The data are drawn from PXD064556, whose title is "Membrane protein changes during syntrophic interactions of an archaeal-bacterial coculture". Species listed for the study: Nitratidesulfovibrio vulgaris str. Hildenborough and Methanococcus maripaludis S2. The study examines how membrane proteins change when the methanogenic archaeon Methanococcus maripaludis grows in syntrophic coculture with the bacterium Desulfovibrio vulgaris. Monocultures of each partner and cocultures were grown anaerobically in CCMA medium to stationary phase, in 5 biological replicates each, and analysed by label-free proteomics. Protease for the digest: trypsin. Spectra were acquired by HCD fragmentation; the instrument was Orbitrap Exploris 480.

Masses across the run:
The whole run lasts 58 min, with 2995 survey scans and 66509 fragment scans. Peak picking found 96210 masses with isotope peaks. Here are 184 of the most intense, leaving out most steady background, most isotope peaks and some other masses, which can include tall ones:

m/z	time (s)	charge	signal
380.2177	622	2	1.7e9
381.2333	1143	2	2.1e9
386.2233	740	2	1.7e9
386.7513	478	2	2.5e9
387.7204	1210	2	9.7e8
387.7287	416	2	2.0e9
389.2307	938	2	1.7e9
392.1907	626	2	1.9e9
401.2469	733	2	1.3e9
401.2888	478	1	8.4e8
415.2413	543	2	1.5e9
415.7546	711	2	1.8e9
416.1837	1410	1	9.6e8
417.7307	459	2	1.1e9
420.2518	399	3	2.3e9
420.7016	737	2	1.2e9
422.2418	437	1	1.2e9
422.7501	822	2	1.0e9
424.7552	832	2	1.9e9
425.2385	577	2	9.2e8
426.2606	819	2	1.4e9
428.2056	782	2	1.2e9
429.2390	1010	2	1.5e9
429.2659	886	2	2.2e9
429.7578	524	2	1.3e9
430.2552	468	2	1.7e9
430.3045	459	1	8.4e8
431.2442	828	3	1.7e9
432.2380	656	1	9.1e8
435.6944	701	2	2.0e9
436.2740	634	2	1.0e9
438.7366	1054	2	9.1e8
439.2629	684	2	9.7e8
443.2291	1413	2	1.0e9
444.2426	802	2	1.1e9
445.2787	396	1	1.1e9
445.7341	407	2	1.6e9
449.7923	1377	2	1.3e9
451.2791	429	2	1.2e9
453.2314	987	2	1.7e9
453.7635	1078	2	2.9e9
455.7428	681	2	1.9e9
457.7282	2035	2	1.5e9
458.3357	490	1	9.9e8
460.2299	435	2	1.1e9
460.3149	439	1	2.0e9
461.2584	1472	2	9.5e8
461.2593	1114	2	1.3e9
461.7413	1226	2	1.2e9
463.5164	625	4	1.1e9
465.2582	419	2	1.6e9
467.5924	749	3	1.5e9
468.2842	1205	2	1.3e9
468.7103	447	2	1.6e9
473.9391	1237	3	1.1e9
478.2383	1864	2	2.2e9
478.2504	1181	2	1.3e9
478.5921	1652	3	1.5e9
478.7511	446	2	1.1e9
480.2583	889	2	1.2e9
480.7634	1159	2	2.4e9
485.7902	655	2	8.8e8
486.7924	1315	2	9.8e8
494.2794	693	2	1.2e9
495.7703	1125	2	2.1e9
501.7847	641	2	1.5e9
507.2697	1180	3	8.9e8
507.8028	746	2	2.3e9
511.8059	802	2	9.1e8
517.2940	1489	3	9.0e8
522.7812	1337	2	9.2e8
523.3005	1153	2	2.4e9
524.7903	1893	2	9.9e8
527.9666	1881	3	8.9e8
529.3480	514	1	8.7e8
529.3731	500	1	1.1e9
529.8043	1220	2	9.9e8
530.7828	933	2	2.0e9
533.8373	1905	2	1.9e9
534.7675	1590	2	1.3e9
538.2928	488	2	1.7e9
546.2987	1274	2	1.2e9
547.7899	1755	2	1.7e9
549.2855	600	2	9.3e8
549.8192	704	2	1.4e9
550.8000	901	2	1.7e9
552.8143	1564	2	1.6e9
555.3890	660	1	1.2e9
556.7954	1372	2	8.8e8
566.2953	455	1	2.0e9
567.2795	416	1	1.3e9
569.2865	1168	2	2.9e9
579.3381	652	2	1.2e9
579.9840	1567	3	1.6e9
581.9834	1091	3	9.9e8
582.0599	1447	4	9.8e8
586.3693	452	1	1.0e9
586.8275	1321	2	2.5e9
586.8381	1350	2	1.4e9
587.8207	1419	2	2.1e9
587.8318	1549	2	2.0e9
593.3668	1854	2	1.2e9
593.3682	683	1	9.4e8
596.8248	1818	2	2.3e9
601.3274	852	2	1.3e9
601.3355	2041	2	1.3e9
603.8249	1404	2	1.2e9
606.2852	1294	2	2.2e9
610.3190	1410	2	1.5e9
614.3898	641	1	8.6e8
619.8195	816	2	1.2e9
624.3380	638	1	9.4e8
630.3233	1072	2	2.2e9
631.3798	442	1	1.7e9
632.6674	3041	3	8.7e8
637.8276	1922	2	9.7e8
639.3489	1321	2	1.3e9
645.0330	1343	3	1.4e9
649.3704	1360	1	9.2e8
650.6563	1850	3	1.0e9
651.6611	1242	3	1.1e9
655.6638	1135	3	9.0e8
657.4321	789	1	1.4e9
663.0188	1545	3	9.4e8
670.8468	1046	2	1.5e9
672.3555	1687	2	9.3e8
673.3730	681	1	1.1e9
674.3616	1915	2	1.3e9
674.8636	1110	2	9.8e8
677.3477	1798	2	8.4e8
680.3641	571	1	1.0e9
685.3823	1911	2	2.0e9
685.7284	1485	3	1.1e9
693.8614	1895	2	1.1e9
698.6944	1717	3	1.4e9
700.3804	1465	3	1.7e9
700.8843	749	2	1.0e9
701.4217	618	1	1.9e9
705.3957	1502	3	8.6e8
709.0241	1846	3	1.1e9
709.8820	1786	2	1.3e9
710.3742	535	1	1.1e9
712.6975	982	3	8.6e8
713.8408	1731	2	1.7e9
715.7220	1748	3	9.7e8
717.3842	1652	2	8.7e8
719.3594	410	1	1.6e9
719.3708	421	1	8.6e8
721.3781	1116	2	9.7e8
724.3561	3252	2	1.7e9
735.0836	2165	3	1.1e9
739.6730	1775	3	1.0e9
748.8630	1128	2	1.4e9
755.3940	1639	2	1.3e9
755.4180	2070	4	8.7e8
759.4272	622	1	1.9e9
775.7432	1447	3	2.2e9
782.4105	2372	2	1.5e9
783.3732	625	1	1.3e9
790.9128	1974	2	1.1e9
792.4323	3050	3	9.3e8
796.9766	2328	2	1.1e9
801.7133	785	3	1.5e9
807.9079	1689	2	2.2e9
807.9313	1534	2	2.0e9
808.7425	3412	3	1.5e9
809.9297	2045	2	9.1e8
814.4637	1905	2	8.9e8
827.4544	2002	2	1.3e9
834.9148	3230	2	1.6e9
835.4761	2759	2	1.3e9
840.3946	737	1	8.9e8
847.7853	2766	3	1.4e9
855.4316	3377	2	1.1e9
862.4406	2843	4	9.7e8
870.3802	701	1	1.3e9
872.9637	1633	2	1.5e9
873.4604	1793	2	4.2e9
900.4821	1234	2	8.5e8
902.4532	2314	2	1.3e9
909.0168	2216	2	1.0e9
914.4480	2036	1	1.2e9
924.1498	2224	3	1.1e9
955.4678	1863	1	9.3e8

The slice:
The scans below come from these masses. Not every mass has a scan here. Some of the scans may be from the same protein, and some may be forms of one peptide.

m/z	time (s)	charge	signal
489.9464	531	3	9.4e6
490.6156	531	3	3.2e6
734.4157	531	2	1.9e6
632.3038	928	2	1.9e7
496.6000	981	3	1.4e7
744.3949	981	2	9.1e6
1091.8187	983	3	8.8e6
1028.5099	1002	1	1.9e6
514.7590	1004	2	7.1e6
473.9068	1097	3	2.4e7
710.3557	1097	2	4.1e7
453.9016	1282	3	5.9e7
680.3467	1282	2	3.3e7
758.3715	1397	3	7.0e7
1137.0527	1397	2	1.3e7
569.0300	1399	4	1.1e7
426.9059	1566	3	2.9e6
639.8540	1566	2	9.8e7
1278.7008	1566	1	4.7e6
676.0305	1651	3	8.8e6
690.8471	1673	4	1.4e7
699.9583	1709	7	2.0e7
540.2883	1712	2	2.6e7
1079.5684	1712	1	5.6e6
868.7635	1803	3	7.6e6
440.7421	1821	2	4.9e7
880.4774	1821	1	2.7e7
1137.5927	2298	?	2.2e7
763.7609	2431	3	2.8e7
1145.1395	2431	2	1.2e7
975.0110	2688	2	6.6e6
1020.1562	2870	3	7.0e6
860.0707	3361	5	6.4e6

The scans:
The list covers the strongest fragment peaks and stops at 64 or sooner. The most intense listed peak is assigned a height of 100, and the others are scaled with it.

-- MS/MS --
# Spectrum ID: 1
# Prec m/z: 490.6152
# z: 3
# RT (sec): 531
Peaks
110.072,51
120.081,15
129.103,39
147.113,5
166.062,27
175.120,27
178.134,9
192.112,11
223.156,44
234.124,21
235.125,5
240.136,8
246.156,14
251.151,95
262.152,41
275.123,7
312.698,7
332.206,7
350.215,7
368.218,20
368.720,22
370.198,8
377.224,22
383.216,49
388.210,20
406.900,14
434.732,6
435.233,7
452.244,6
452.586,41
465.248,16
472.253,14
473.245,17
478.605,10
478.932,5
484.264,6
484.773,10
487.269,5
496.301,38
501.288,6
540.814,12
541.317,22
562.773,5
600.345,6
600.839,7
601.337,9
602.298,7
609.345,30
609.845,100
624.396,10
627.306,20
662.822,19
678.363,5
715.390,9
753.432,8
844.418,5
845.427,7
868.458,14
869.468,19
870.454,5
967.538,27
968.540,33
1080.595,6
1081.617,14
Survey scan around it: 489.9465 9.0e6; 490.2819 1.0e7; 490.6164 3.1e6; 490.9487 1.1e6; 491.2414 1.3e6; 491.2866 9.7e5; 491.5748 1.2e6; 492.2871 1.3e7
Best candidate: LHHLVDEKIHAR selected as M+2
Confidence: confident, 99%
Assigned peaks:
| m/z | ion |
|---|---|
| 609.845 | y10^2 isotope |
| 251.151 | b2 |
| 110.072 | H immonium |
| 383.216 | y3 |
| 223.156 | a2 |
| 496.301 | y4 |
| 968.540 | y8 isotope |
| 609.345 | y10^2 |
| 967.538 | y8 |
| 175.120 | y1 |
| 541.317 | y9^2 isotope |
| 368.720 | y6-18^2 isotope |
| 377.224 | y6^2 |
| 368.218 | y6-18^2 |
| 388.210 | b3 |
| 869.468 | y7 isotope |
| 465.248 | internal HLVD |
| 868.458 | y7 |
| 246.156 | y2 |
| 540.814 | y9^2 |
| 192.112 | y3^2 |
| 624.396 | y5 |
| 715.390 | b6 |
| 601.337 | y10-17^2 isotope |
| 753.432 | y6 |
| 370.198 | b3-18 |
| 240.136 | y4-17^2 |
| 600.839 | y10-17^2 |
| 435.233 | y7^2 isotope |
| 312.698 | y5^2 |
| 501.288 | b4 |
| 434.732 | y7^2 |
| 484.264 | y8^2 |
| 600.345 | y10-18^2 |

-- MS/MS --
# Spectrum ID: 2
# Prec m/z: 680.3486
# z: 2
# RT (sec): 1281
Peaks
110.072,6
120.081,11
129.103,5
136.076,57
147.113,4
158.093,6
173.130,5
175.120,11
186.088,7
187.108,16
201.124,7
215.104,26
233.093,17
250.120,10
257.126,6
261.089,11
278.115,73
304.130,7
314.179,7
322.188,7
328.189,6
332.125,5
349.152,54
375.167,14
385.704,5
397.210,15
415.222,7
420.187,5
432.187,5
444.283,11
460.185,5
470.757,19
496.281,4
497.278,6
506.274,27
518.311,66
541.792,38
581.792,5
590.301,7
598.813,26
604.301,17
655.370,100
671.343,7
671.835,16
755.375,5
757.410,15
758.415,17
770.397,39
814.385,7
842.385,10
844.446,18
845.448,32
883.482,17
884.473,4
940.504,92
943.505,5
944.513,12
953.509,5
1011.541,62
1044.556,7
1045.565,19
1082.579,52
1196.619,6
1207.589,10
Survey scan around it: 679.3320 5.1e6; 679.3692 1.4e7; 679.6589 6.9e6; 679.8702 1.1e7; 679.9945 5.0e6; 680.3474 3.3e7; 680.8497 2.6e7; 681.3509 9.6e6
Best candidate: YNAAGLDHPVFR
Confidence: confident, 99%
Assigned peaks:
| m/z | ion |
|---|---|
| 655.370 | y5 |
| 940.504 | y8 |
| 278.115 | b2 |
| 518.311 | y4 |
| 1011.541 | y9 |
| 136.076 | Y immonium |
| 349.152 | b3 |
| 1082.579 | y10 |
| 770.397 | y6 |
| 541.792 | y10^2 |
| 506.274 | y9^2 |
| 598.813 | y11^2 |
| 470.757 | y8^2 |
| 883.482 | y7 |
| 671.835 | precursor-17^2 |
| 261.089 | b2-17 |
| 120.081 | F immonium |
| 175.120 | y1 |
| 842.385 | b8 |
| 250.120 | a2 |
| 186.088 | internal NA |
| 590.301 | b6 |
| 814.385 | a8 |
| 322.188 | y2 |
| 671.343 | precursor-18^2 |
| 158.093 | y1-17 |
| 110.072 | H immonium |
| 1196.619 | y11 |
| 257.126 | internal NAA |
| 420.187 | b4 |
| 332.125 | b3-17 |
| 385.704 | y6^2 |
| 460.185 | b5-17 |
Probable second peptide in the scan: DVVTVSPDTPISK, charge 2, m/z 679.37; its peaks: y1 147.113, b2 215.104, b4 415.222, y4 444.283, y7 757.410, y8 844.446, y10 1044.556

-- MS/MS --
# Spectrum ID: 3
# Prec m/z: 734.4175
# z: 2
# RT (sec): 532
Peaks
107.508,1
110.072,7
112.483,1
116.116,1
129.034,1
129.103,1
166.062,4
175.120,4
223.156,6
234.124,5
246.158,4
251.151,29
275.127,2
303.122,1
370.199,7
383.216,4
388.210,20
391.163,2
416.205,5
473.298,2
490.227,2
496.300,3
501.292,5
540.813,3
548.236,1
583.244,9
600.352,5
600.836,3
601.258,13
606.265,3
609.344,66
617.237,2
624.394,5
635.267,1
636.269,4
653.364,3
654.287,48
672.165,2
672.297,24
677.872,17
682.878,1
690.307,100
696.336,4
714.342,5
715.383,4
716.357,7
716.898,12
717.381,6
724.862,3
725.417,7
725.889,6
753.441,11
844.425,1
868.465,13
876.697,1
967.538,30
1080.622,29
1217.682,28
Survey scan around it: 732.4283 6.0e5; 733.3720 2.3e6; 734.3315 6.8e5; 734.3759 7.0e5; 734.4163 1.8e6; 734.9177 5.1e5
Best candidate: LHHLVDEKIHAR
Confidence: confident, 99%
Assigned peaks:
| m/z | ion |
|---|---|
| 609.344 | y10^2 |
| 967.538 | y8 |
| 251.151 | b2 |
| 1080.622 | y9 |
| 1217.682 | y10 |
| 388.210 | b3 |
| 677.872 | y11^2 |
| 868.465 | y7 |
| 753.441 | y6 |
| 110.072 | H immonium |
| 725.417 | precursor-18^2 |
| 370.199 | b3-18 |
| 725.889 | precursor-17^2 |
| 223.156 | a2 |
| 501.292 | b4 |
| 624.394 | y5 |
| 383.216 | y3 |
| 175.120 | y1 |
| 246.158 | y2 |
| 715.383 | b6 |
| 496.300 | y4 |
| 600.836 | y10-17^2 |
| 540.813 | y9^2 |
| 275.127 | internal HH |
| 473.298 | a4 |
| 844.425 | b7 |

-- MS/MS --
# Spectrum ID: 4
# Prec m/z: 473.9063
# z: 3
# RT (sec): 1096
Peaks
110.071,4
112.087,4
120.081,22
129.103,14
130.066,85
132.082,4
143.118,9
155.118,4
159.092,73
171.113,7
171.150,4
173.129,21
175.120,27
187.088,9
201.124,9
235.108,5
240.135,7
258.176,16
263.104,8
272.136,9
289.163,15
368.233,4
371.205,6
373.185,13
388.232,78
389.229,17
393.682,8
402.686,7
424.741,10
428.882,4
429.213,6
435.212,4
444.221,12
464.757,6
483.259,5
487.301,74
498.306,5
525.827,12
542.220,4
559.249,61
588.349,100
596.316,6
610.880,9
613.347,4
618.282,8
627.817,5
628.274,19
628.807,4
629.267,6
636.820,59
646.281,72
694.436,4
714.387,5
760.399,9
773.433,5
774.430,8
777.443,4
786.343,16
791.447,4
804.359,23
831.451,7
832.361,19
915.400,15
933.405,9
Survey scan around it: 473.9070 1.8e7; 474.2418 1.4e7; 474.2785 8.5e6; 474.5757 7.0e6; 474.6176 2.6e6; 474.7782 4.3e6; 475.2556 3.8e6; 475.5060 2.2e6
Best candidate: RTDADSWTVVNR
Confidence: confident, 99%
Assigned peaks:
| m/z | ion |
|---|---|
| 588.349 | y5 |
| 388.232 | y3 |
| 487.301 | y4 |
| 159.092 | W immonium |
| 646.281 | b6 |
| 559.249 | b5 |
| 175.120 | y1 |
| 173.129 | internal TV-28 |
| 628.274 | b6-18 |
| 832.361 | b7 |
| 289.163 | y2 |
| 915.400 | b8-18 |
| 373.185 | b3 |
| 444.221 | b4 |
| 272.136 | y2-17 |
| 933.405 | b8 |
| 201.124 | internal TV |
| 618.282 | a6 |
| 774.430 | y6 |
| 371.205 | y3-17 |
| 112.087 | R-17 immonium |
| 542.220 | b5-17 |

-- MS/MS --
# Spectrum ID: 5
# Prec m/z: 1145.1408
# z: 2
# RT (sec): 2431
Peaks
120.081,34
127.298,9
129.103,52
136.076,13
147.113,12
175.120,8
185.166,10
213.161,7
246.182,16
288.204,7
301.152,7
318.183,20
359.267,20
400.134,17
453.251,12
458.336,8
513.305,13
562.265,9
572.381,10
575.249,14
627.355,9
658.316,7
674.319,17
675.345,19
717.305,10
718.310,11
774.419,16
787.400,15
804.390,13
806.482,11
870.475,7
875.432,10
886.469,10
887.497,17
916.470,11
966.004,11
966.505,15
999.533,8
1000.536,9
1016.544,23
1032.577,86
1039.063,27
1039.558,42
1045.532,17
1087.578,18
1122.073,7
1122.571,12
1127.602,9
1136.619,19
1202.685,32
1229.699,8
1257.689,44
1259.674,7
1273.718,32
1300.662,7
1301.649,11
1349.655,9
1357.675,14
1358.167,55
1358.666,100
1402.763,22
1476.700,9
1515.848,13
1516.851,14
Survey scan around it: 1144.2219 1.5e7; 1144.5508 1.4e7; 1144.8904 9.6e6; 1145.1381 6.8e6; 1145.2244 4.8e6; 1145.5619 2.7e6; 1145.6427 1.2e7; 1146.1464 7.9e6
Best candidate: IVKGDNFLEAGLPESFNVLVK
Confidence: confident, 99%
Assigned peaks:
| m/z | ion |
|---|---|
| 1032.577 | y9 |
| 129.103 | y1-18 |
| 1257.689 | b12 |
| 1039.558 | y19^2 isotope |
| 120.081 | F immonium |
| 1202.685 | y11 |
| 1273.718 | y12 |
| 1039.063 | y19^2 |
| 1016.544 | b9 |
| 1402.763 | y13 |
| 359.267 | y3 |
| 1136.619 | precursor-17^2 |
| 1087.578 | b10 |
| 674.319 | internal PESFNV |
| 887.497 | b8 |
| 246.182 | y2 |
| 774.419 | b7 |
| 966.505 | y18-17^2 |
| 1516.851 | y14 isotope |
| 575.249 | internal PESFN |
| 1515.848 | y14 |
| 513.305 | b5 |
| 147.113 | y1 |
| 916.470 | b17^2 |
| 966.004 | b18^2 |
| 806.482 | y7 |
| 185.166 | a2 |
| 572.381 | y5 |
| 627.355 | b6 |
| 1229.699 | a12 |
| 458.336 | y4 |
| 213.161 | b2 |
| 301.152 | internal KGD |
| 870.475 | b8-17 |

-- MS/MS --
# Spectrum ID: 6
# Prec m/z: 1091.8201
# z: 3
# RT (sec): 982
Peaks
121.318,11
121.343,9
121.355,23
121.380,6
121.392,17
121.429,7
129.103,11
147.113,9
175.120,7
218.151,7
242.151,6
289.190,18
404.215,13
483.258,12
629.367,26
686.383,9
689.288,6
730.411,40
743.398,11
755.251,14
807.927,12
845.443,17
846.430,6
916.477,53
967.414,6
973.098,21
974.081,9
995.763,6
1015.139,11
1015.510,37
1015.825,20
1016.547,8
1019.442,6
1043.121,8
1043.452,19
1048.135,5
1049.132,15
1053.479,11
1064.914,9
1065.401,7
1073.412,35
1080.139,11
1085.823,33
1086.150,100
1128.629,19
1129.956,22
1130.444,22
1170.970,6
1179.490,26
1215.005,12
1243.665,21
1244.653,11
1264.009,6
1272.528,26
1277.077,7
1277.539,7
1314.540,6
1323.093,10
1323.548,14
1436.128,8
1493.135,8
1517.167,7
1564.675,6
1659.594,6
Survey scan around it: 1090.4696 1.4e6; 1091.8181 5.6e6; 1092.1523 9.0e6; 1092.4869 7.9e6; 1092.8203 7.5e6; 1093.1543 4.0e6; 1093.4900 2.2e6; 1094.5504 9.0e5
Best candidate: unidentified

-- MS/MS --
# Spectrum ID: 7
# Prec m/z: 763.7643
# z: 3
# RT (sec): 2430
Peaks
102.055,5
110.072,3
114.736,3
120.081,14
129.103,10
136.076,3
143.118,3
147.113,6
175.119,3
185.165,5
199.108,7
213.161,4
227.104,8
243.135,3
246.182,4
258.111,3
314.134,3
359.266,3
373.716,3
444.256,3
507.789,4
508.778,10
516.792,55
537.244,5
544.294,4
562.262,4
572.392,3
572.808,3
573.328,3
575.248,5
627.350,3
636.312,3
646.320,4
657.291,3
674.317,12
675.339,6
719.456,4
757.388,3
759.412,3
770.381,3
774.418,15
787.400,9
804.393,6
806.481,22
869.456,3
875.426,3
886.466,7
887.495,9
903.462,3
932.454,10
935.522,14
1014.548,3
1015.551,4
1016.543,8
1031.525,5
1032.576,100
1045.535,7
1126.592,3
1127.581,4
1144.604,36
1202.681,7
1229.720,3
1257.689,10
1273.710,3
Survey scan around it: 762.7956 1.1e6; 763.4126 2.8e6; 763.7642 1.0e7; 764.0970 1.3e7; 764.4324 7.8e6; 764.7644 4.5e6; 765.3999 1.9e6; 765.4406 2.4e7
Same neutral mass as scan 5, at another charge and at about the same time. The peaks in common include that scan's b12, y1, y2, y3, y7, y9, y11 and y12.
Best candidate: IVKGDNFLEAGLPESFNVLVK
Confidence: probable, 90%
Assigned peaks:
| m/z | ion |
|---|---|
| 1032.576 | y9 |
| 516.792 | y9^2 |
| 1144.604 | b11 |
| 806.481 | y7 |
| 774.418 | b7 |
| 120.081 | F immonium |
| 935.522 | y8 |
| 674.317 | internal PESFNV |
| 1257.689 | b12 |
| 508.778 | b9^2 |
| 129.103 | y1-18 |
| 887.495 | b8 |
| 1016.543 | b9 |
| 227.104 | internal PE |
| 199.108 | internal PE-28 |
| 1202.681 | y11 |
| 147.113 | y1 |
| 185.165 | a2 |
| 575.248 | internal PESFN |
| 102.055 | E immonium |
| 213.161 | b2 |
| 1015.551 | y9-17 |
| 544.294 | b10^2 |
| 1127.581 | b11-17 |
| 246.182 | y2 |
| 507.789 | y9-18^2 |
| 444.256 | b8^2 |
| 627.350 | b6 |
| 359.266 | y3 |
| 757.388 | b7-17 |
| 314.134 | internal PES |
| 1273.710 | y12 |
| 1126.592 | b11-18 |
| 572.808 | b11^2 |
| 243.135 | internal LE |
| 258.111 | internal EAG |

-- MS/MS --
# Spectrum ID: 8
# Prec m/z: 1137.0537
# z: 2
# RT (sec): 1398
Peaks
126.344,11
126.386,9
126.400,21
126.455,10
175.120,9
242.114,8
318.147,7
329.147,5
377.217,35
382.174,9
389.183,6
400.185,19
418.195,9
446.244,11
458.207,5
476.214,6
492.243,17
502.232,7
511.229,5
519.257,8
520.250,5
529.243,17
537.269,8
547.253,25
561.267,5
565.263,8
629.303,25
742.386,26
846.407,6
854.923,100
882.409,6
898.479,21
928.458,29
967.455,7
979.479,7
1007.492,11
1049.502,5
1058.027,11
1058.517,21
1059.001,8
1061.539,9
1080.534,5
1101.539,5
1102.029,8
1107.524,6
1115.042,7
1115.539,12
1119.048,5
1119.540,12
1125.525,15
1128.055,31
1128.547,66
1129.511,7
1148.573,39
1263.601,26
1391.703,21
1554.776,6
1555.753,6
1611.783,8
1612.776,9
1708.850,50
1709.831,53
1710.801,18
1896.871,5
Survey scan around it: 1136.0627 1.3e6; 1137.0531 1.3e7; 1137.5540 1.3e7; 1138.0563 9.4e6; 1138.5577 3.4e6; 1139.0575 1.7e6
Best candidate: ASTGTFPGYKDSYGVLHDTTR
Confidence: confident, 99%
Assigned peaks:
| m/z | ion |
|---|---|
| 854.923 | y15^2 |
| 1128.547 | precursor-17^2 |
| 1708.850 | y15 |
| 1148.573 | y10 |
| 377.217 | y3 |
| 1128.055 | precursor-18^2 |
| 928.458 | y16^2 |
| 1263.601 | y11 |
| 742.386 | y6 |
| 547.253 | b6-18 |
| 629.303 | y5 |
| 1391.703 | y12 |
| 898.479 | y8 |
| 400.185 | b5-18 |
| 492.243 | y4 |
| 1125.525 | b11 |
| 1007.492 | y18^2 |
| 446.244 | internal PGYK |
| 1061.539 | y9 |
| 175.120 | y1 |
| 418.195 | b5 |
| 1612.776 | y14 isotope |
| 565.263 | b6 |
| 537.269 | a6 |
| 242.114 | b3-18 |
| 1611.783 | y14 |
| 318.147 | internal PGY |
| 846.407 | y15-17^2 |
| 1107.524 | b11-18 |
| 1554.776 | y13 |
| 882.409 | b9 |
| 1049.502 | y19-17^2 |
| 1101.539 | y20^2 |
| 561.267 | internal PGYKD |
| 1896.871 | b18 |

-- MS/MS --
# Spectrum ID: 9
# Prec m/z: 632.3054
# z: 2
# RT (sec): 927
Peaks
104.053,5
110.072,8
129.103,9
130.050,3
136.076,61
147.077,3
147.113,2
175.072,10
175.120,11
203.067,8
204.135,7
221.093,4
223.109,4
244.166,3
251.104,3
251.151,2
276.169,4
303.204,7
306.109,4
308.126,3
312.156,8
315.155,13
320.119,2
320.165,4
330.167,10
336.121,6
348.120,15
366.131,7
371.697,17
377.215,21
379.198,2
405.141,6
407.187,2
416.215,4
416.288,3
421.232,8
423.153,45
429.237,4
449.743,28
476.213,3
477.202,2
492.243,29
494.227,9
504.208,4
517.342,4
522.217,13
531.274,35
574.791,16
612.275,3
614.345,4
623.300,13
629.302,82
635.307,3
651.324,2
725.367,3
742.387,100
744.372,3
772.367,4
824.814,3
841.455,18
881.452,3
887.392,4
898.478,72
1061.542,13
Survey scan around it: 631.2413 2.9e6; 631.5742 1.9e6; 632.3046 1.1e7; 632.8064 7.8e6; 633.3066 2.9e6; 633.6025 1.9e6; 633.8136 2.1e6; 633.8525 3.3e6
Compared with scan 8, this peptide measures about 1009.50 Da lighter. The peaks in common include that scan's y1, y3, y4, y5, y6, y8 and y9. Moved by the same mass: that scan's b18 to 887.392 (b8 here).
Best candidate: DSYGVLHDTTR
Confidence: confident, 99%
Assigned peaks:
| m/z | ion |
|---|---|
| 742.387 | y6 |
| 629.302 | y5 |
| 898.478 | y8 |
| 136.076 | Y immonium |
| 423.153 | b4 |
| 531.274 | y9^2 |
| 492.243 | y4 |
| 449.743 | y8^2 |
| 377.215 | y3 |
| 841.455 | y7 |
| 371.697 | y6^2 |
| 574.791 | y10^2 |
| 348.120 | b3-18 |
| 315.155 | y5^2 |
| 1061.542 | y9 |
| 623.300 | precursor-18^2 |
| 522.217 | b5 |
| 175.120 | y1 |
| 175.072 | a2 |
| 494.227 | a5 |
| 203.067 | b2 |
| 421.232 | y7^2 |
| 110.072 | H immonium |
| 366.131 | b3 |
| 405.141 | b4-18 |
| 223.109 | internal SY-28 |
| 221.093 | internal YG |
| 276.169 | y2 |
| 772.367 | b7 |
| 504.208 | b5-18 |
| 887.392 | b8 |
| 881.452 | y8-17 |
| 725.367 | y6-17 |
| 308.126 | internal SYG |
| 744.372 | a7 |
| 635.307 | b6 |
| 612.275 | y5-17 |
| 251.104 | internal SY |
| 251.151 | internal LH |

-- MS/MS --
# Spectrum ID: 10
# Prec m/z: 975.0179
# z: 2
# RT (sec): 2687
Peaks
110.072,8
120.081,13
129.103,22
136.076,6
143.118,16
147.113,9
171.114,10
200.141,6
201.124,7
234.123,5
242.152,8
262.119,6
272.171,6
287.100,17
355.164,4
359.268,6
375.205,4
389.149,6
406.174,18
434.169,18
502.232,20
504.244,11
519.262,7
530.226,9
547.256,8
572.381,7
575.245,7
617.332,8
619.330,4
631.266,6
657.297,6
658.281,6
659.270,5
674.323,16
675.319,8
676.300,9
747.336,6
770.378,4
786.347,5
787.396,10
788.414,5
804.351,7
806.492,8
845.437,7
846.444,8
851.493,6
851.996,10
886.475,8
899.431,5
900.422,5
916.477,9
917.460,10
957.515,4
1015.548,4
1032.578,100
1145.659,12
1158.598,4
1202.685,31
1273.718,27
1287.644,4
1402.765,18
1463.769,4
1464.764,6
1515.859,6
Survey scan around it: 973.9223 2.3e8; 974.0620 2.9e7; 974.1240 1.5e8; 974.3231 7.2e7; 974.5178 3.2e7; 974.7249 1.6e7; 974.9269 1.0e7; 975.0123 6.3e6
Relative to scan 5, the neutral mass is about 340.25 Da lighter. Shared peaks include that scan's y3, y5, y7, y9, y11, y12, y13 and y14. Shifted by that mass: scan 5's b7 to 434.169 (b4 here), b8 to 547.256 (b5 here), b9 to 676.300 (b6 here), b10 to 747.336 (b7 here).
Best candidate: GDNFLEAGLPESFNVLVK
Confidence: probable, 90%
Assigned peaks:
| m/z | ion |
|---|---|
| 1032.578 | y9 |
| 1202.685 | y11 |
| 1273.718 | y12 |
| 129.103 | y1-18 |
| 1402.765 | y13 |
| 406.174 | a4 |
| 434.169 | b4 |
| 287.100 | b3 |
| 674.323 | internal PESFNV |
| 143.118 | internal GL-28 |
| 120.081 | F immonium |
| 1145.659 | y10 |
| 504.244 | internal NFLE |
| 171.114 | internal GL |
| 147.113 | y1 |
| 676.300 | b6 |
| 530.226 | b5-17 |
| 547.256 | b5 |
| 806.492 | y7 |
| 242.152 | internal AGL |
| 804.351 | b8 |
| 572.381 | y5 |
| 519.262 | a5 |
| 575.245 | internal PESFN |
| 262.119 | internal NF |
| 1515.859 | y14 |
| 747.336 | b7 |
| 359.268 | y3 |
| 658.281 | b6-18 |
| 659.270 | b6-17 |
| 234.123 | internal NF-28 |
| 786.347 | b8-18 |
| 900.422 | b9-17 |
| 899.431 | b9-18 |
| 1015.548 | y9-17 |
| 375.205 | internal NFL |

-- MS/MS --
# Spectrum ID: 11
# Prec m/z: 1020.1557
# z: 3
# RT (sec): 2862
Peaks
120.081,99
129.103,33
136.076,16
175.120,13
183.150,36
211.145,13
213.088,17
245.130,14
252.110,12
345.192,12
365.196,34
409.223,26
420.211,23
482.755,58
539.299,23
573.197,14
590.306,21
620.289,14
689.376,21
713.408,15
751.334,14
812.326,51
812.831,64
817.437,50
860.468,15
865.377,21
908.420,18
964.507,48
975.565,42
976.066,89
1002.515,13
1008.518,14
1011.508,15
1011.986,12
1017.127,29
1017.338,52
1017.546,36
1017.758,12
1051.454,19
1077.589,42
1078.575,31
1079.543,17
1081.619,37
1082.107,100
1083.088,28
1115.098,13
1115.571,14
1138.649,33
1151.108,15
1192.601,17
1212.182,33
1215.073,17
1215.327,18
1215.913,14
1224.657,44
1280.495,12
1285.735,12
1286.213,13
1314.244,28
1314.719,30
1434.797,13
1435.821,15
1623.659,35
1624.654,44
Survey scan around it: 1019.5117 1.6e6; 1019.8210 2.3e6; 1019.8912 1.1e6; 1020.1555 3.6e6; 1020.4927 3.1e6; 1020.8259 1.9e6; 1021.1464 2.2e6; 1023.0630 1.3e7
Best candidate: no peptide assigned

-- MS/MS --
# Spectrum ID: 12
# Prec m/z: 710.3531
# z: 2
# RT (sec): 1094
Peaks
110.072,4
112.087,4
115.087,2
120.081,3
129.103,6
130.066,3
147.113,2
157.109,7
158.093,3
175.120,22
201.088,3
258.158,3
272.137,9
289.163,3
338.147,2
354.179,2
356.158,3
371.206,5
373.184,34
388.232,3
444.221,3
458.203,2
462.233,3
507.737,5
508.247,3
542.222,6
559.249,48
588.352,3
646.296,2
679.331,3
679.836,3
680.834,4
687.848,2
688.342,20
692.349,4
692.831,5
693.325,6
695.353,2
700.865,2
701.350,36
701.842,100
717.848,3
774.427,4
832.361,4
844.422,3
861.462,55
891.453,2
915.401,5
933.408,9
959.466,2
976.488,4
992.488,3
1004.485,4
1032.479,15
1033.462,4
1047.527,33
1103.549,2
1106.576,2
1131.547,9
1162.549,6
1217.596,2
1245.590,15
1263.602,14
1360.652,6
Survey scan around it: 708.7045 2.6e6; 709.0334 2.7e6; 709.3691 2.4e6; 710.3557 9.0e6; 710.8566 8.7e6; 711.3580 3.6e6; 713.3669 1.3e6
Same neutral mass as scan 4, in a different charge state and at about the same time. Shared peaks include scan 4's b5, b7, b8, y1, y2, y3, y5 and y6.
Best candidate: RTDADSWTVVNR
Confidence: confident, 99%
Assigned peaks:
| m/z | ion |
|---|---|
| 701.842 | precursor-17^2 |
| 861.462 | y7 |
| 559.249 | b5 |
| 701.350 | precursor-18^2 |
| 373.184 | b3 |
| 1047.527 | y9 |
| 175.120 | y1 |
| 1032.479 | b9 |
| 1245.590 | b11 |
| 1263.602 | y11 |
| 1131.547 | b10 |
| 933.408 | b8 |
| 272.137 | y2-17 |
| 157.109 | y1-18 |
| 1162.549 | y10 |
| 542.222 | b5-17 |
| 915.401 | b8-18 |
| 371.206 | y3-17 |
| 507.737 | b9-18^2 |
| 112.087 | R-17 immonium |
| 976.488 | y8 |
| 1004.485 | a9 |
| 832.361 | b7 |
| 774.427 | y6 |
| 258.158 | b2 |
| 444.221 | b4 |
| 158.093 | y1-17 |
| 588.352 | y5 |
| 388.232 | y3 |
| 289.163 | y2 |
| 356.158 | b3-17 |
| 458.203 | b8-18^2 |
| 1103.549 | a10 |
| 1217.596 | a11 |
| 959.466 | y8-17 |

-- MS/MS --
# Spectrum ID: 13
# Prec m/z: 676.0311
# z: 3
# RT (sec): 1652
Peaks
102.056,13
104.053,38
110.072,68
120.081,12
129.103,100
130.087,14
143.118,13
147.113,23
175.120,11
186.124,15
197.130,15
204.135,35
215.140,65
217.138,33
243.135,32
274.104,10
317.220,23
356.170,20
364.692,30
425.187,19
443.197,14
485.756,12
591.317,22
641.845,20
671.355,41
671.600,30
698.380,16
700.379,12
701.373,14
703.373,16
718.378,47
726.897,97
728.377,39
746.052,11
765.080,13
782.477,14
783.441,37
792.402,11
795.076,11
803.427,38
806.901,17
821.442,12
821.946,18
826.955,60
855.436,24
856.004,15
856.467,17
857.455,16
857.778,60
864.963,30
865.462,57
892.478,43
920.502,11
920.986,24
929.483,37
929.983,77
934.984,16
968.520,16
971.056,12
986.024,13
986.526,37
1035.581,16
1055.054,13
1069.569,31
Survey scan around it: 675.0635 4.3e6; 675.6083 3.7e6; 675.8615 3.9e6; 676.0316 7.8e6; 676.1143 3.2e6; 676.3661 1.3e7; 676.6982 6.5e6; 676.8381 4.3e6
Best candidate: ELMSLGLNVTLHQEEGKK
Confidence: confident, 99%
Assigned peaks:
| m/z | ion |
|---|---|
| 129.103 | y1-18 |
| 726.897 | y13^2 |
| 110.072 | H immonium |
| 215.140 | a2 |
| 826.955 | y15^2 |
| 718.378 | y6 |
| 892.478 | y16^2 |
| 104.053 | M immonium |
| 783.441 | y14^2 |
| 243.135 | b2 |
| 1069.569 | y9 |
| 855.436 | y7 |
| 147.113 | y1 |
| 641.845 | y11^2 |
| 698.380 | y12^2 |
| 968.520 | y8 |
| 443.197 | b4-18 |
| 130.087 | y1-17 |
| 102.056 | a1 |

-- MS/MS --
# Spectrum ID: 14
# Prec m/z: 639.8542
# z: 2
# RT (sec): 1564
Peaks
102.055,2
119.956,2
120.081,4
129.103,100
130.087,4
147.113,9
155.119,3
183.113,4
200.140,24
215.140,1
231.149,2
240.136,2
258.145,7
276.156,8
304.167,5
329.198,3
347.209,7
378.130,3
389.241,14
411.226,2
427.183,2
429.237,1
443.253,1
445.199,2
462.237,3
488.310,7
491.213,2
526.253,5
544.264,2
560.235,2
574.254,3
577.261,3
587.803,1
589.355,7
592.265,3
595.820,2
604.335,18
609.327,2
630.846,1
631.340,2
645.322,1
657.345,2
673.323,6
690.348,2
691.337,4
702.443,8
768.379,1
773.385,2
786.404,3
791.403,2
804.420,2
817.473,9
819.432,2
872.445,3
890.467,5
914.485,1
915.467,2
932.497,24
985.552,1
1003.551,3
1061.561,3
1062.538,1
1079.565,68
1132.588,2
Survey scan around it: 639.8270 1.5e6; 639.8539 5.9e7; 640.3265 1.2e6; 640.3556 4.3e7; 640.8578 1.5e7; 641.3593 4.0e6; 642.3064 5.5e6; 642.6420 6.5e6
Best candidate: AKFDDLTVLEK
Confidence: confident, 99%
Assigned peaks:
| m/z | ion |
|---|---|
| 129.103 | y1-18 |
| 1079.565 | y9 |
| 200.140 | b2 |
| 932.497 | y8 |
| 604.335 | y10^2 |
| 389.241 | y3 |
| 817.473 | y7 |
| 147.113 | y1 |
| 702.443 | y6 |
| 276.156 | y2 |
| 589.355 | y5 |
| 347.209 | b3 |
| 258.145 | y2-18 |
| 488.310 | y4 |
| 673.323 | b6-17 |
| 890.467 | b8 |
| 130.087 | y1-17 |
| 120.081 | F immonium |
| 183.113 | b2-17 |
| 378.130 | internal FDD |
| 329.198 | b3-18 |
| 462.237 | b4 |
| 1061.561 | y9-18 |
| 577.261 | b5 |
| 1003.551 | b9 |
| 595.820 | y10-17^2 |
| 773.385 | b7-18 |
| 690.348 | b6 |
| 560.235 | b5-17 |
| 631.340 | precursor-17^2 |
| 102.055 | E immonium |
| 491.213 | internal FDDL |
| 1132.588 | b10 |
| 915.467 | y8-17 |
| 791.403 | b7 |
| 429.237 | internal DLTV |
| 1062.538 | y9-17 |
| 443.253 | internal TVLE |
| 914.485 | y8-18 |
| 215.140 | internal LT |
| 630.846 | precursor-18^2 |

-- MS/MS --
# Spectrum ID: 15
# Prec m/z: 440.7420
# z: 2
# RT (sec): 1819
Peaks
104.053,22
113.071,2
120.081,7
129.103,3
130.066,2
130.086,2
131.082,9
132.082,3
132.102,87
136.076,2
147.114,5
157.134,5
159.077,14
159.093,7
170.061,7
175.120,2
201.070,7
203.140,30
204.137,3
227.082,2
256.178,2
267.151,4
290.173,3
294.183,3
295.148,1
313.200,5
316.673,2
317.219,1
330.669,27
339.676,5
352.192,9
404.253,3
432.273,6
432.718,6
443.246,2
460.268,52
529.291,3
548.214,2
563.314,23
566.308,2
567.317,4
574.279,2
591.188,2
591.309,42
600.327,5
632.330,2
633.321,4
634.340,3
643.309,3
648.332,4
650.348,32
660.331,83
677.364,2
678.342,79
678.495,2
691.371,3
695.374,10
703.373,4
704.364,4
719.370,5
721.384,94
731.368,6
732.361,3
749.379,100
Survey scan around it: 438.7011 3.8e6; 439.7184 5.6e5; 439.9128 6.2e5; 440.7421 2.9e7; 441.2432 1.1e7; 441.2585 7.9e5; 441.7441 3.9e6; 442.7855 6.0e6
Best candidate: RVGFMSAL
Confidence: confident, 99%
Assigned peaks:
| m/z | ion |
|---|---|
| 749.379 | b7 |
| 721.384 | a7 |
| 132.102 | y1 |
| 660.331 | b6-18 |
| 678.342 | b6 |
| 460.268 | b4 |
| 591.309 | b5 |
| 650.348 | a6 |
| 203.140 | y2 |
| 330.669 | b6-18^2 |
| 563.314 | a5 |
| 104.053 | M immonium |
| 159.077 | internal SA |
| 131.082 | internal SA-28 |
| 120.081 | F immonium |
| 432.273 | a4 |
| 731.368 | b7-18 |
| 313.200 | b3 |
| 339.676 | b6^2 |
| 290.173 | y3 |
| 256.178 | b2 |
| 443.246 | b4-17 |
| 574.279 | b5-17 |

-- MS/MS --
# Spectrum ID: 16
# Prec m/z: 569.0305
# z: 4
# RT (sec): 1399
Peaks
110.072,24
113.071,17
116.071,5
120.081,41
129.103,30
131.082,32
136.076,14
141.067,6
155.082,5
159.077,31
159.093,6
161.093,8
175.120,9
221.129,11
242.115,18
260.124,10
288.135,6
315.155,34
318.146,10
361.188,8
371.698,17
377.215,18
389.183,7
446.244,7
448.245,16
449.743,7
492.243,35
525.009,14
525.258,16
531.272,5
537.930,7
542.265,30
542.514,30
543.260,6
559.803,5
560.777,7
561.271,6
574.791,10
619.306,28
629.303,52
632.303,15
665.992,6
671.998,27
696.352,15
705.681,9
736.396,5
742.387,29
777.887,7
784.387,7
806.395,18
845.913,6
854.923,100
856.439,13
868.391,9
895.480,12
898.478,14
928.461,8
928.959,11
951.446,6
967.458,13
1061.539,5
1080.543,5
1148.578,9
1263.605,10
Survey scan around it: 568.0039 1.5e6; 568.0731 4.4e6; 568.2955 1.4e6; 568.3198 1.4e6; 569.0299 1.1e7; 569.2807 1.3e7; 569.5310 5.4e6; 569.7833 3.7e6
The same neutral mass as scan 8, in a different charge state and at about the same time. The peaks in common include that scan's y5, y6, y8, y9, y10, y11, y15^2 and y16^2.
Best candidate: ASTGTFPGYKDSYGVLHDTTR
Confidence: confident, 99%
Assigned peaks:
| m/z | ion |
|---|---|
| 854.923 | y15^2 |
| 629.303 | y5 |
| 120.081 | F immonium |
| 492.243 | y4 |
| 315.155 | y5^2 |
| 131.082 | a2 |
| 159.077 | b2 |
| 742.387 | y6 |
| 619.306 | y16^3 |
| 671.998 | y18^3 |
| 110.072 | H immonium |
| 242.115 | b3-18 |
| 377.215 | y3 |
| 806.395 | y14^2 |
| 371.698 | y6^2 |
| 632.303 | y11^2 |
| 696.352 | y12^2 |
| 136.076 | Y immonium |
| 898.478 | y8 |
| 928.959 | y16^2 isotope |
| 260.124 | b3 |
| 574.791 | y10^2 |
| 318.146 | internal PGY |
| 1263.605 | y11 |
| 705.681 | y19^3 |
| 1148.578 | y10 |
| 175.120 | y1 |
| 928.461 | y16^2 |
| 449.743 | y8^2 |
| 777.887 | y13^2 |
| 446.244 | internal PGYK |
| 537.930 | y14^3 |
| 561.271 | internal PGYKD |
| 845.913 | y15-18^2 |
| 141.067 | b2-18 |
| 1061.539 | y9 |
| 531.272 | y9^2 |
| 155.082 | internal PG |

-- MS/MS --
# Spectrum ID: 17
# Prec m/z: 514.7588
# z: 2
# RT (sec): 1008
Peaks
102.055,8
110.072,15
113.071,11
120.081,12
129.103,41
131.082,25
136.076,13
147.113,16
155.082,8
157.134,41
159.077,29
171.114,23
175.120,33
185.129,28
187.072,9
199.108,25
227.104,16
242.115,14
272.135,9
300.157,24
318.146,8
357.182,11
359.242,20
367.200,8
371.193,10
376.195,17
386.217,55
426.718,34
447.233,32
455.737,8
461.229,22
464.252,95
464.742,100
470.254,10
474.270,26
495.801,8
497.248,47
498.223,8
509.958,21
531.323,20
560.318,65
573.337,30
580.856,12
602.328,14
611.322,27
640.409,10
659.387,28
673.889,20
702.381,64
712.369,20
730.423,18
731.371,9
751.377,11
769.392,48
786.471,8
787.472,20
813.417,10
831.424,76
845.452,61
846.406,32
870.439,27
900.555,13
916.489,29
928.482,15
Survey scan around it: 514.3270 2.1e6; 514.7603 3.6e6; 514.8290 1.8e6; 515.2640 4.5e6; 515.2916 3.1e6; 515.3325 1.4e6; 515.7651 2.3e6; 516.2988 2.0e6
Compared with scan 8, the neutral mass is about 1244.59 Da lighter. Shifted by that mass: that scan's y12 to 147.113 (y1 here), y14 to 367.200 (y3 here), y15 to 464.252 (y4 here).
Best candidate: ASTGTFPGYK
Confidence: confident, 99%
Assigned peaks:
| m/z | ion |
|---|---|
| 464.252 | y4 |
| 769.392 | y7 |
| 129.103 | y1-18 |
| 426.718 | y8-18^2 |
| 159.077 | b2 |
| 870.439 | y8 |
| 611.322 | y5 |
| 131.082 | a2 |
| 712.369 | y6 |
| 376.195 | y7-18^2 |
| 147.113 | y1 |
| 242.115 | b3-18 |
| 136.076 | Y immonium |
| 120.081 | F immonium |
| 751.377 | y7-18 |
| 318.146 | internal PGY |
| 367.200 | y3 |

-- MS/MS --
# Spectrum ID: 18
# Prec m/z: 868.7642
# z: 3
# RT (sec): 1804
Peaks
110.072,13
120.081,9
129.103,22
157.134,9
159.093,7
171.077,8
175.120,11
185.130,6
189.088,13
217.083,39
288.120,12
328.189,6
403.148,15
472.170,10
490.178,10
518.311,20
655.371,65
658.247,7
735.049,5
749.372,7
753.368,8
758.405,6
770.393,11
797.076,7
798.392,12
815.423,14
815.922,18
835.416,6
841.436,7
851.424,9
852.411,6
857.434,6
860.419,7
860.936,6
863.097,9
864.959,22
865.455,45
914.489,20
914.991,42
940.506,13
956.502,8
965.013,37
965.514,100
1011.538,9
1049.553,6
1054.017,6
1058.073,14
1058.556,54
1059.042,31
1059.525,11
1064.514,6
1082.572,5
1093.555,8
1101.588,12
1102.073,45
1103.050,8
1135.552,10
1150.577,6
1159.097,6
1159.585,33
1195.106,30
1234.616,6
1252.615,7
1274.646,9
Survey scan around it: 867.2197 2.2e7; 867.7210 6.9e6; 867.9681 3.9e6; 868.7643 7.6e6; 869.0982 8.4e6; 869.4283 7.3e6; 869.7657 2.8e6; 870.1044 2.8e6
Against scan 2, the neutral mass is about 1244.59 Da heavier. Recurring here: scan 2's y1, y4, y5, y6, y8, y9 and y10.
Best candidate: TDADSWTVVNRYNAAGLDHPVFR
Confidence: confident, 99%
Assigned peaks:
| m/z | ion |
|---|---|
| 655.371 | y5 |
| 914.991 | y16^2 isotope |
| 217.083 | b2 |
| 965.013 | y17^2 |
| 864.959 | y15^2 |
| 518.311 | y4 |
| 914.489 | y16^2 |
| 815.922 | y14^2 isotope |
| 403.148 | b4 |
| 815.423 | y14^2 |
| 940.506 | y8 |
| 189.088 | a2 |
| 110.072 | H immonium |
| 288.120 | b3 |
| 175.120 | y1 |
| 770.393 | y6 |
| 490.178 | b5 |
| 472.170 | b5-18 |
| 863.097 | precursor-17^3 |
| 1011.538 | y9 |
| 120.081 | F immonium |
| 753.368 | y6-17 |
| 956.502 | y17-17^2 |
| 658.247 | b6-18 |
| 159.093 | W immonium |
| 1049.553 | y18-17^2 |
| 1159.097 | y20^2 |
| 1150.577 | y20-17^2 |
| 328.189 | y5^2 |
| 758.405 | y13^2 |
| 1082.572 | y10 |

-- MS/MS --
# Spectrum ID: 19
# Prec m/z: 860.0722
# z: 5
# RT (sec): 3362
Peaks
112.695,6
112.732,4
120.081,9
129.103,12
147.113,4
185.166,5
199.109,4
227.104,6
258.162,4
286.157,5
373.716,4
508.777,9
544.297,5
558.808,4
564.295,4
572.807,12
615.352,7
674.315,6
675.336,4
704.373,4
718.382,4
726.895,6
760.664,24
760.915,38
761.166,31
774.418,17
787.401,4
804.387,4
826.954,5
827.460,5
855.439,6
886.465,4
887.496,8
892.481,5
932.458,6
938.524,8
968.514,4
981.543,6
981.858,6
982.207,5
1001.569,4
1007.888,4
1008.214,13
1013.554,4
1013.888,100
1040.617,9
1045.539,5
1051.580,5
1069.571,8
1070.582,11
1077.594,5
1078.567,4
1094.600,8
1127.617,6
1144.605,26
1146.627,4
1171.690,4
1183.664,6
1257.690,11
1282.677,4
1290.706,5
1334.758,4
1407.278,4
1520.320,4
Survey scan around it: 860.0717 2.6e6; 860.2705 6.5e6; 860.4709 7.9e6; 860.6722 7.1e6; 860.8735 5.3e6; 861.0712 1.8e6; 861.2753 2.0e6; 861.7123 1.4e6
Compared with scan 7, the neutral mass is about 2007.05 Da heavier. The peaks in common include that scan's b7, b8, b9^2, b10^2, b11, b11^2, b12 and y1. Moved by the same mass, divided by the ion's charge: that scan's y9^2 to 1520.320 (y27^2 here).
Best candidate: IVKGDNFLEAGLPESFNVLVKELMSLGLNVTLHQEEGKK
Confidence: confident, 99%
Assigned peaks:
| m/z | ion |
|---|---|
| 1013.888 | y27^3 |
| 1144.605 | b11 |
| 774.418 | b7 |
| 572.807 | b11^2 |
| 129.103 | y1-18 |
| 1257.690 | b12 |
| 1070.582 | y29^3 |
| 508.777 | b9^2 |
| 120.081 | F immonium |
| 938.524 | y25^3 |
| 887.496 | b8 |
| 1069.571 | y9 |
| 855.439 | y7 |
| 227.104 | internal PE |
| 981.543 | y26^3 |
| 726.895 | y13^2 |
| 1127.617 | b21-17^2 |
| 1183.664 | y21^2 |
| 674.315 | internal PESFNV |
| 544.297 | b10^2 |
| 1077.594 | y19^2 |
| 892.481 | y16^2 |
| 827.460 | y15^2 isotope |
| 1051.580 | y28^3 |
| 185.166 | a2 |
| 826.954 | y15^2 |
| 1520.320 | y27^2 |
| 199.109 | internal PE-28 |
| 1407.278 | y25^2 |
| 1282.677 | y11 |
| 564.295 | b11-17^2 |
| 968.514 | y8 |
| 1013.554 | y18^2 |
| 147.113 | y1 |
| 718.382 | y6 |

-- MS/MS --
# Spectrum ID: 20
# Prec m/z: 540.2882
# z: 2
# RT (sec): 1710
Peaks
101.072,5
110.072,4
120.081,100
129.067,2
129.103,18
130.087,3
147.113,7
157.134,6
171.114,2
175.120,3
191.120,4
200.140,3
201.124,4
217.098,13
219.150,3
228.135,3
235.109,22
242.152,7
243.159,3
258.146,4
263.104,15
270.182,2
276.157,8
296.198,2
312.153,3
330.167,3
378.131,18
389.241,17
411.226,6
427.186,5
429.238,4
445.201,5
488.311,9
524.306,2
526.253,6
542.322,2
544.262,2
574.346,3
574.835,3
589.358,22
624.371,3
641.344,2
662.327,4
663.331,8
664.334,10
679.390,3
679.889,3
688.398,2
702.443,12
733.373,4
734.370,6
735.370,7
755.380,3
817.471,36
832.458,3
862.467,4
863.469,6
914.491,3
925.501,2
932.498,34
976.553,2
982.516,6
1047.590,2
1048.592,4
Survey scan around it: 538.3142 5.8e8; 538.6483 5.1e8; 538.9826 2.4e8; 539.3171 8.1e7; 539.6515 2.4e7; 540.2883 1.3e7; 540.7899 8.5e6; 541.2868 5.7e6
Against scan 14, the neutral mass is about 199.13 Da lighter. Shared peaks include scan 14's y1, y2, y3, y4, y5, y6, y7 and y8. Shifted by that mass: that scan's b4 to 263.104 (b2 here), b5 to 378.131 (b3 here).
Best candidate: FDDLTVLEK
Confidence: confident, 99%
Assigned peaks:
| m/z | ion |
|---|---|
| 120.081 | F immonium |
| 817.471 | y7 |
| 932.498 | y8 |
| 235.109 | a2 |
| 589.358 | y5 |
| 129.103 | y1-18 |
| 378.131 | b3 |
| 389.241 | y3 |
| 263.104 | b2 |
| 702.443 | y6 |
| 488.311 | y4 |
| 276.157 | y2 |
| 147.113 | y1 |
| 201.124 | internal TV |
| 258.146 | y2-18 |
| 429.238 | internal DLTV |
| 330.167 | internal DLT |
| 914.491 | y8-18 |
| 130.087 | y1-17 |

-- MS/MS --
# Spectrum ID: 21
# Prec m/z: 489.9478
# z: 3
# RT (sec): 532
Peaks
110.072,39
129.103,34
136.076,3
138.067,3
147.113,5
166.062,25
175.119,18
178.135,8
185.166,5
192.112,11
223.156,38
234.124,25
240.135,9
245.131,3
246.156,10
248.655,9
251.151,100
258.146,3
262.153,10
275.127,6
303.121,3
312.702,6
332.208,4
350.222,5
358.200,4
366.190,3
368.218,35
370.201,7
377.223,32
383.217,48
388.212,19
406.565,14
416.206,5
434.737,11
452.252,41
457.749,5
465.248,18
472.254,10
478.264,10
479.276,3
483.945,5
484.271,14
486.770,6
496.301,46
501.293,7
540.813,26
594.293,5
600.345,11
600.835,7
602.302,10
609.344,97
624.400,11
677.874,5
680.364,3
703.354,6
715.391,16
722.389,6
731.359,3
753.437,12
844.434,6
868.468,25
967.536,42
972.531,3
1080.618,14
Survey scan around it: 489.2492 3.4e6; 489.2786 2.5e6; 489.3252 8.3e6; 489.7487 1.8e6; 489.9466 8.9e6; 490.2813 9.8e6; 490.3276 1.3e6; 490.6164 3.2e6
Same neutral mass as scan 3, in a different charge state and at about the same time. The peaks in common include that scan's y5, y6, y7, y8, y9, y9^2, y10^2 and y11^2.
Best candidate: LHHLVDEKIHAR
Confidence: confident, 99%
Assigned peaks:
| m/z | ion |
|---|---|
| 251.151 | b2 |
| 609.344 | y10^2 |
| 383.217 | y3 |
| 496.301 | y4 |
| 967.536 | y8 |
| 452.252 | y11^3 |
| 110.072 | H immonium |
| 223.156 | a2 |
| 368.218 | y6-18^2 |
| 377.223 | y6^2 |
| 540.813 | y9^2 |
| 868.468 | y7 |
| 388.212 | b3 |
| 465.248 | internal HLVD |
| 175.119 | y1 |
| 715.391 | b6 |
| 1080.618 | y9 |
| 406.565 | y10^3 |
| 484.271 | y8^2 |
| 753.437 | y6 |
| 192.112 | y3^2 |
| 624.400 | y5 |
| 600.345 | y10-18^2 |
| 434.737 | y7^2 |
| 246.156 | y2 |
| 248.655 | y4^2 |
| 240.135 | internal EK-18 |
| 501.293 | b4 |
| 370.201 | b3-18 |
| 600.835 | y10-17^2 |
| 312.702 | y5^2 |
| 844.434 | b7 |
| 275.127 | internal HH |
| 486.770 | b8^2 |
| 350.222 | internal HLV |
| 677.874 | y11^2 |
| 483.945 | precursor-18^3 |
| 358.200 | b6^2 |
| 972.531 | b8 |
| 366.190 | y3-17 |
| 479.276 | y4-17 |
| 258.146 | internal EK |

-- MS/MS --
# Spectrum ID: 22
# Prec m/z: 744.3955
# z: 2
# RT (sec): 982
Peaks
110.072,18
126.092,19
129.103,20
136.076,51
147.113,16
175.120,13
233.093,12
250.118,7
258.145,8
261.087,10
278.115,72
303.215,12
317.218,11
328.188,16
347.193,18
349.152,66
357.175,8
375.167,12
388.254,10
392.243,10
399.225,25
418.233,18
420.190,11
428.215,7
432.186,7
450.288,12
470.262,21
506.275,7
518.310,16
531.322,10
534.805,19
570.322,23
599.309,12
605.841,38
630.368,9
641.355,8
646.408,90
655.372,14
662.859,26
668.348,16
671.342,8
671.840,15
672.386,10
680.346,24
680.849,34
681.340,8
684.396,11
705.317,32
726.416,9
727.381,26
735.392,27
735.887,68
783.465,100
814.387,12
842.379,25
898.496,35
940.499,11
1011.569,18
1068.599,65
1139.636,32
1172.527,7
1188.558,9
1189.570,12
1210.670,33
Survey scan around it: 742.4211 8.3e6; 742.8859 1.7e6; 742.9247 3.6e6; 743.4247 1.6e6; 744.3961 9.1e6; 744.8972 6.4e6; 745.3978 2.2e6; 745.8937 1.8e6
Relative to scan 2, the neutral mass is about 128.09 Da heavier. Shared peaks include that scan's b2, b3, b4 and b8. Moved by the same mass: scan 2's y1 to 303.215 (y2 here), y2 to 450.288 (y3 here), y4 to 646.408 (y5 here), y5 to 783.465 (y6 here), y6 to 898.496 (y7 here).
Best candidate: YNAAGLDHPVFRK
Confidence: confident, 99%
Assigned peaks:
| m/z | ion |
|---|---|
| 783.465 | y6 |
| 646.408 | y5 |
| 278.115 | b2 |
| 735.887 | precursor-17^2 |
| 349.152 | b3 |
| 1068.599 | y9 |
| 136.076 | Y immonium |
| 605.841 | y11^2 |
| 898.496 | y7 |
| 1210.670 | y11 |
| 1139.636 | y10 |
| 705.317 | b7 |
| 735.392 | precursor-18^2 |
| 662.859 | y12^2 |
| 842.379 | b8 |
| 570.322 | y10^2 |
| 129.103 | y1-18 |
| 534.805 | y9^2 |
| 1011.569 | y8 |
| 110.072 | H immonium |
| 147.113 | y1 |
| 450.288 | y3 |
| 814.387 | a8 |
| 303.215 | y2 |
| 420.190 | b4 |
| 261.087 | b2-17 |
| 671.342 | b12^2 |
| 357.175 | internal AGLD |
| 250.118 | a2 |

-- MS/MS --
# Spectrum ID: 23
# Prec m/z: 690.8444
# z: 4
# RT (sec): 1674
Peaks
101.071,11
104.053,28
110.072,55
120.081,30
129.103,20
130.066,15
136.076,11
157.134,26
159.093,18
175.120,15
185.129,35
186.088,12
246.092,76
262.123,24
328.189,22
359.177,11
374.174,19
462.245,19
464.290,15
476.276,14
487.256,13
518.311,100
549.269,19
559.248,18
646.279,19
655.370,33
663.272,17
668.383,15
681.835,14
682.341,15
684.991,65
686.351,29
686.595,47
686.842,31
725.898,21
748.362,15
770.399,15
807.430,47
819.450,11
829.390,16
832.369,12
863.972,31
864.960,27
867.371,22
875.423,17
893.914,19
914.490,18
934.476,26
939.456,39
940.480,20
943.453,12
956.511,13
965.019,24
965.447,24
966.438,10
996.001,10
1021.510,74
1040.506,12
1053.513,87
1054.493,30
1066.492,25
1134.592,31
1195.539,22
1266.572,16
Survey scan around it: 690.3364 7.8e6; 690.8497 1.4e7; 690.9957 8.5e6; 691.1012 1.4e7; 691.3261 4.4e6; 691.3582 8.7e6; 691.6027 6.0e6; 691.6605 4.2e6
Compared with scan 18, this peptide measures about 156.08 Da heavier. Shared peaks include that scan's y1, y4, y5, y5^2, y6, y15^2, y16^2 and y17^2.
Best candidate: RTDADSWTVVNRYNAAGLDHPVFR
Confidence: probable, 90%
Assigned peaks:
| m/z | ion |
|---|---|
| 518.311 | y4 |
| 1053.513 | b19^2 |
| 110.072 | H immonium |
| 686.595 | precursor-17^4 |
| 939.456 | b17^2 |
| 655.370 | y5 |
| 686.842 | precursor-17^4 isotope |
| 120.081 | F immonium |
| 686.351 | precursor-18^4 |
| 864.960 | y15^2 |
| 965.019 | y17^2 |
| 328.189 | y5^2 |
| 646.279 | b6 |
| 462.245 | y8-17^2 |
| 159.093 | W immonium |
| 914.490 | y16^2 |
| 559.248 | b5 |
| 875.423 | b15^2 |
| 770.399 | y6 |
| 175.120 | y1 |
| 748.362 | b20^3 |
| 956.511 | y17-17^2 |
| 832.369 | b7 |
| 186.088 | internal NA |
| 136.076 | Y immonium |
| 996.001 | b18^2 |
Probable second peptide in the scan: MNISDETISELK, charge 2, m/z 690.34; its peaks: b2 246.092, b3 359.177, y4 476.276, y7 819.450, y8 934.476, y9 1021.510, y10 1134.592

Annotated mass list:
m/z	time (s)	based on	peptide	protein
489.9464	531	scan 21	LHHLVDEKIHAR	rpoB
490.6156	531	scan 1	LHHLVDEKIHAR selected as M+2	rpoB
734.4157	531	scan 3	LHHLVDEKIHAR	rpoB
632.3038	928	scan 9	DSYGVLHDTTR	DVU_0535
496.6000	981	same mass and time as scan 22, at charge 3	YNAAGLDHPVFRK	DVU_0535
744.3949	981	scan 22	YNAAGLDHPVFRK	DVU_0535
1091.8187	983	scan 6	unassigned	-
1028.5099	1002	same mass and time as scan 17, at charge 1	ASTGTFPGYK	DVU_0535
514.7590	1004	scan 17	ASTGTFPGYK	DVU_0535
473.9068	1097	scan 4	RTDADSWTVVNR	DVU_0535
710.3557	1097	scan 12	RTDADSWTVVNR	DVU_0535
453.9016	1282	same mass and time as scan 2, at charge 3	YNAAGLDHPVFR	DVU_0535
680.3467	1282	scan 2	YNAAGLDHPVFR	DVU_0535
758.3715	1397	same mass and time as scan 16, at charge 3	ASTGTFPGYKDSYGVLHDTTR	DVU_0535
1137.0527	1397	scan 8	ASTGTFPGYKDSYGVLHDTTR	DVU_0535
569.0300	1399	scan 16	ASTGTFPGYKDSYGVLHDTTR	DVU_0535
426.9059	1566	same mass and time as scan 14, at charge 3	AKFDDLTVLEK	DVU_0535
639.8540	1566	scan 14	AKFDDLTVLEK	DVU_0535
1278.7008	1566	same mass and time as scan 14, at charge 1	AKFDDLTVLEK	DVU_0535
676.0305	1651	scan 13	ELMSLGLNVTLHQEEGKK	rpoB
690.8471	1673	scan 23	RTDADSWTVVNRYNAAGLDHPVFR	DVU_0535
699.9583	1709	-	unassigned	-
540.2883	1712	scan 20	FDDLTVLEK	DVU_0535
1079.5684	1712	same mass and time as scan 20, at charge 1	FDDLTVLEK	DVU_0535
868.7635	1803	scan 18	TDADSWTVVNRYNAAGLDHPVFR	DVU_0535
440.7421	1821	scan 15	RVGFMSAL	rpoB
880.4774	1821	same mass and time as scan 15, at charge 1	RVGFMSAL	rpoB
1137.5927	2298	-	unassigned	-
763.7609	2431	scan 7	IVKGDNFLEAGLPESFNVLVK	rpoB
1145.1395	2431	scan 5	IVKGDNFLEAGLPESFNVLVK	rpoB
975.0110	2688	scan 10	GDNFLEAGLPESFNVLVK	rpoB
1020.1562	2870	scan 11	unassigned	-
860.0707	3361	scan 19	IVKGDNFLEAGLPESFNVLVKELMSLGLNVTLHQEEGKK	rpoB

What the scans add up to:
- Scans 1, 3, 5, 7, 10, 13, 15, 19 and 21: 6 peptides of DNA-directed RNA polymerase subunit beta (rpoB, Q727C7, Nitratidesulfovibrio vulgaris). These scans cover residues 1250-1261, 1323-1361 and 1365-1372 of its 1372 residues.
- Scans 2, 4, 8, 9, 12, 14, 16, 17, 18, 20, 22 and 23: 10 peptides of Protein DVU_0535 (DVU_0535, P33389, Nitratidesulfovibrio vulgaris). These scans cover residues 28-48, 70-80 and 83-107 of its 370 residues.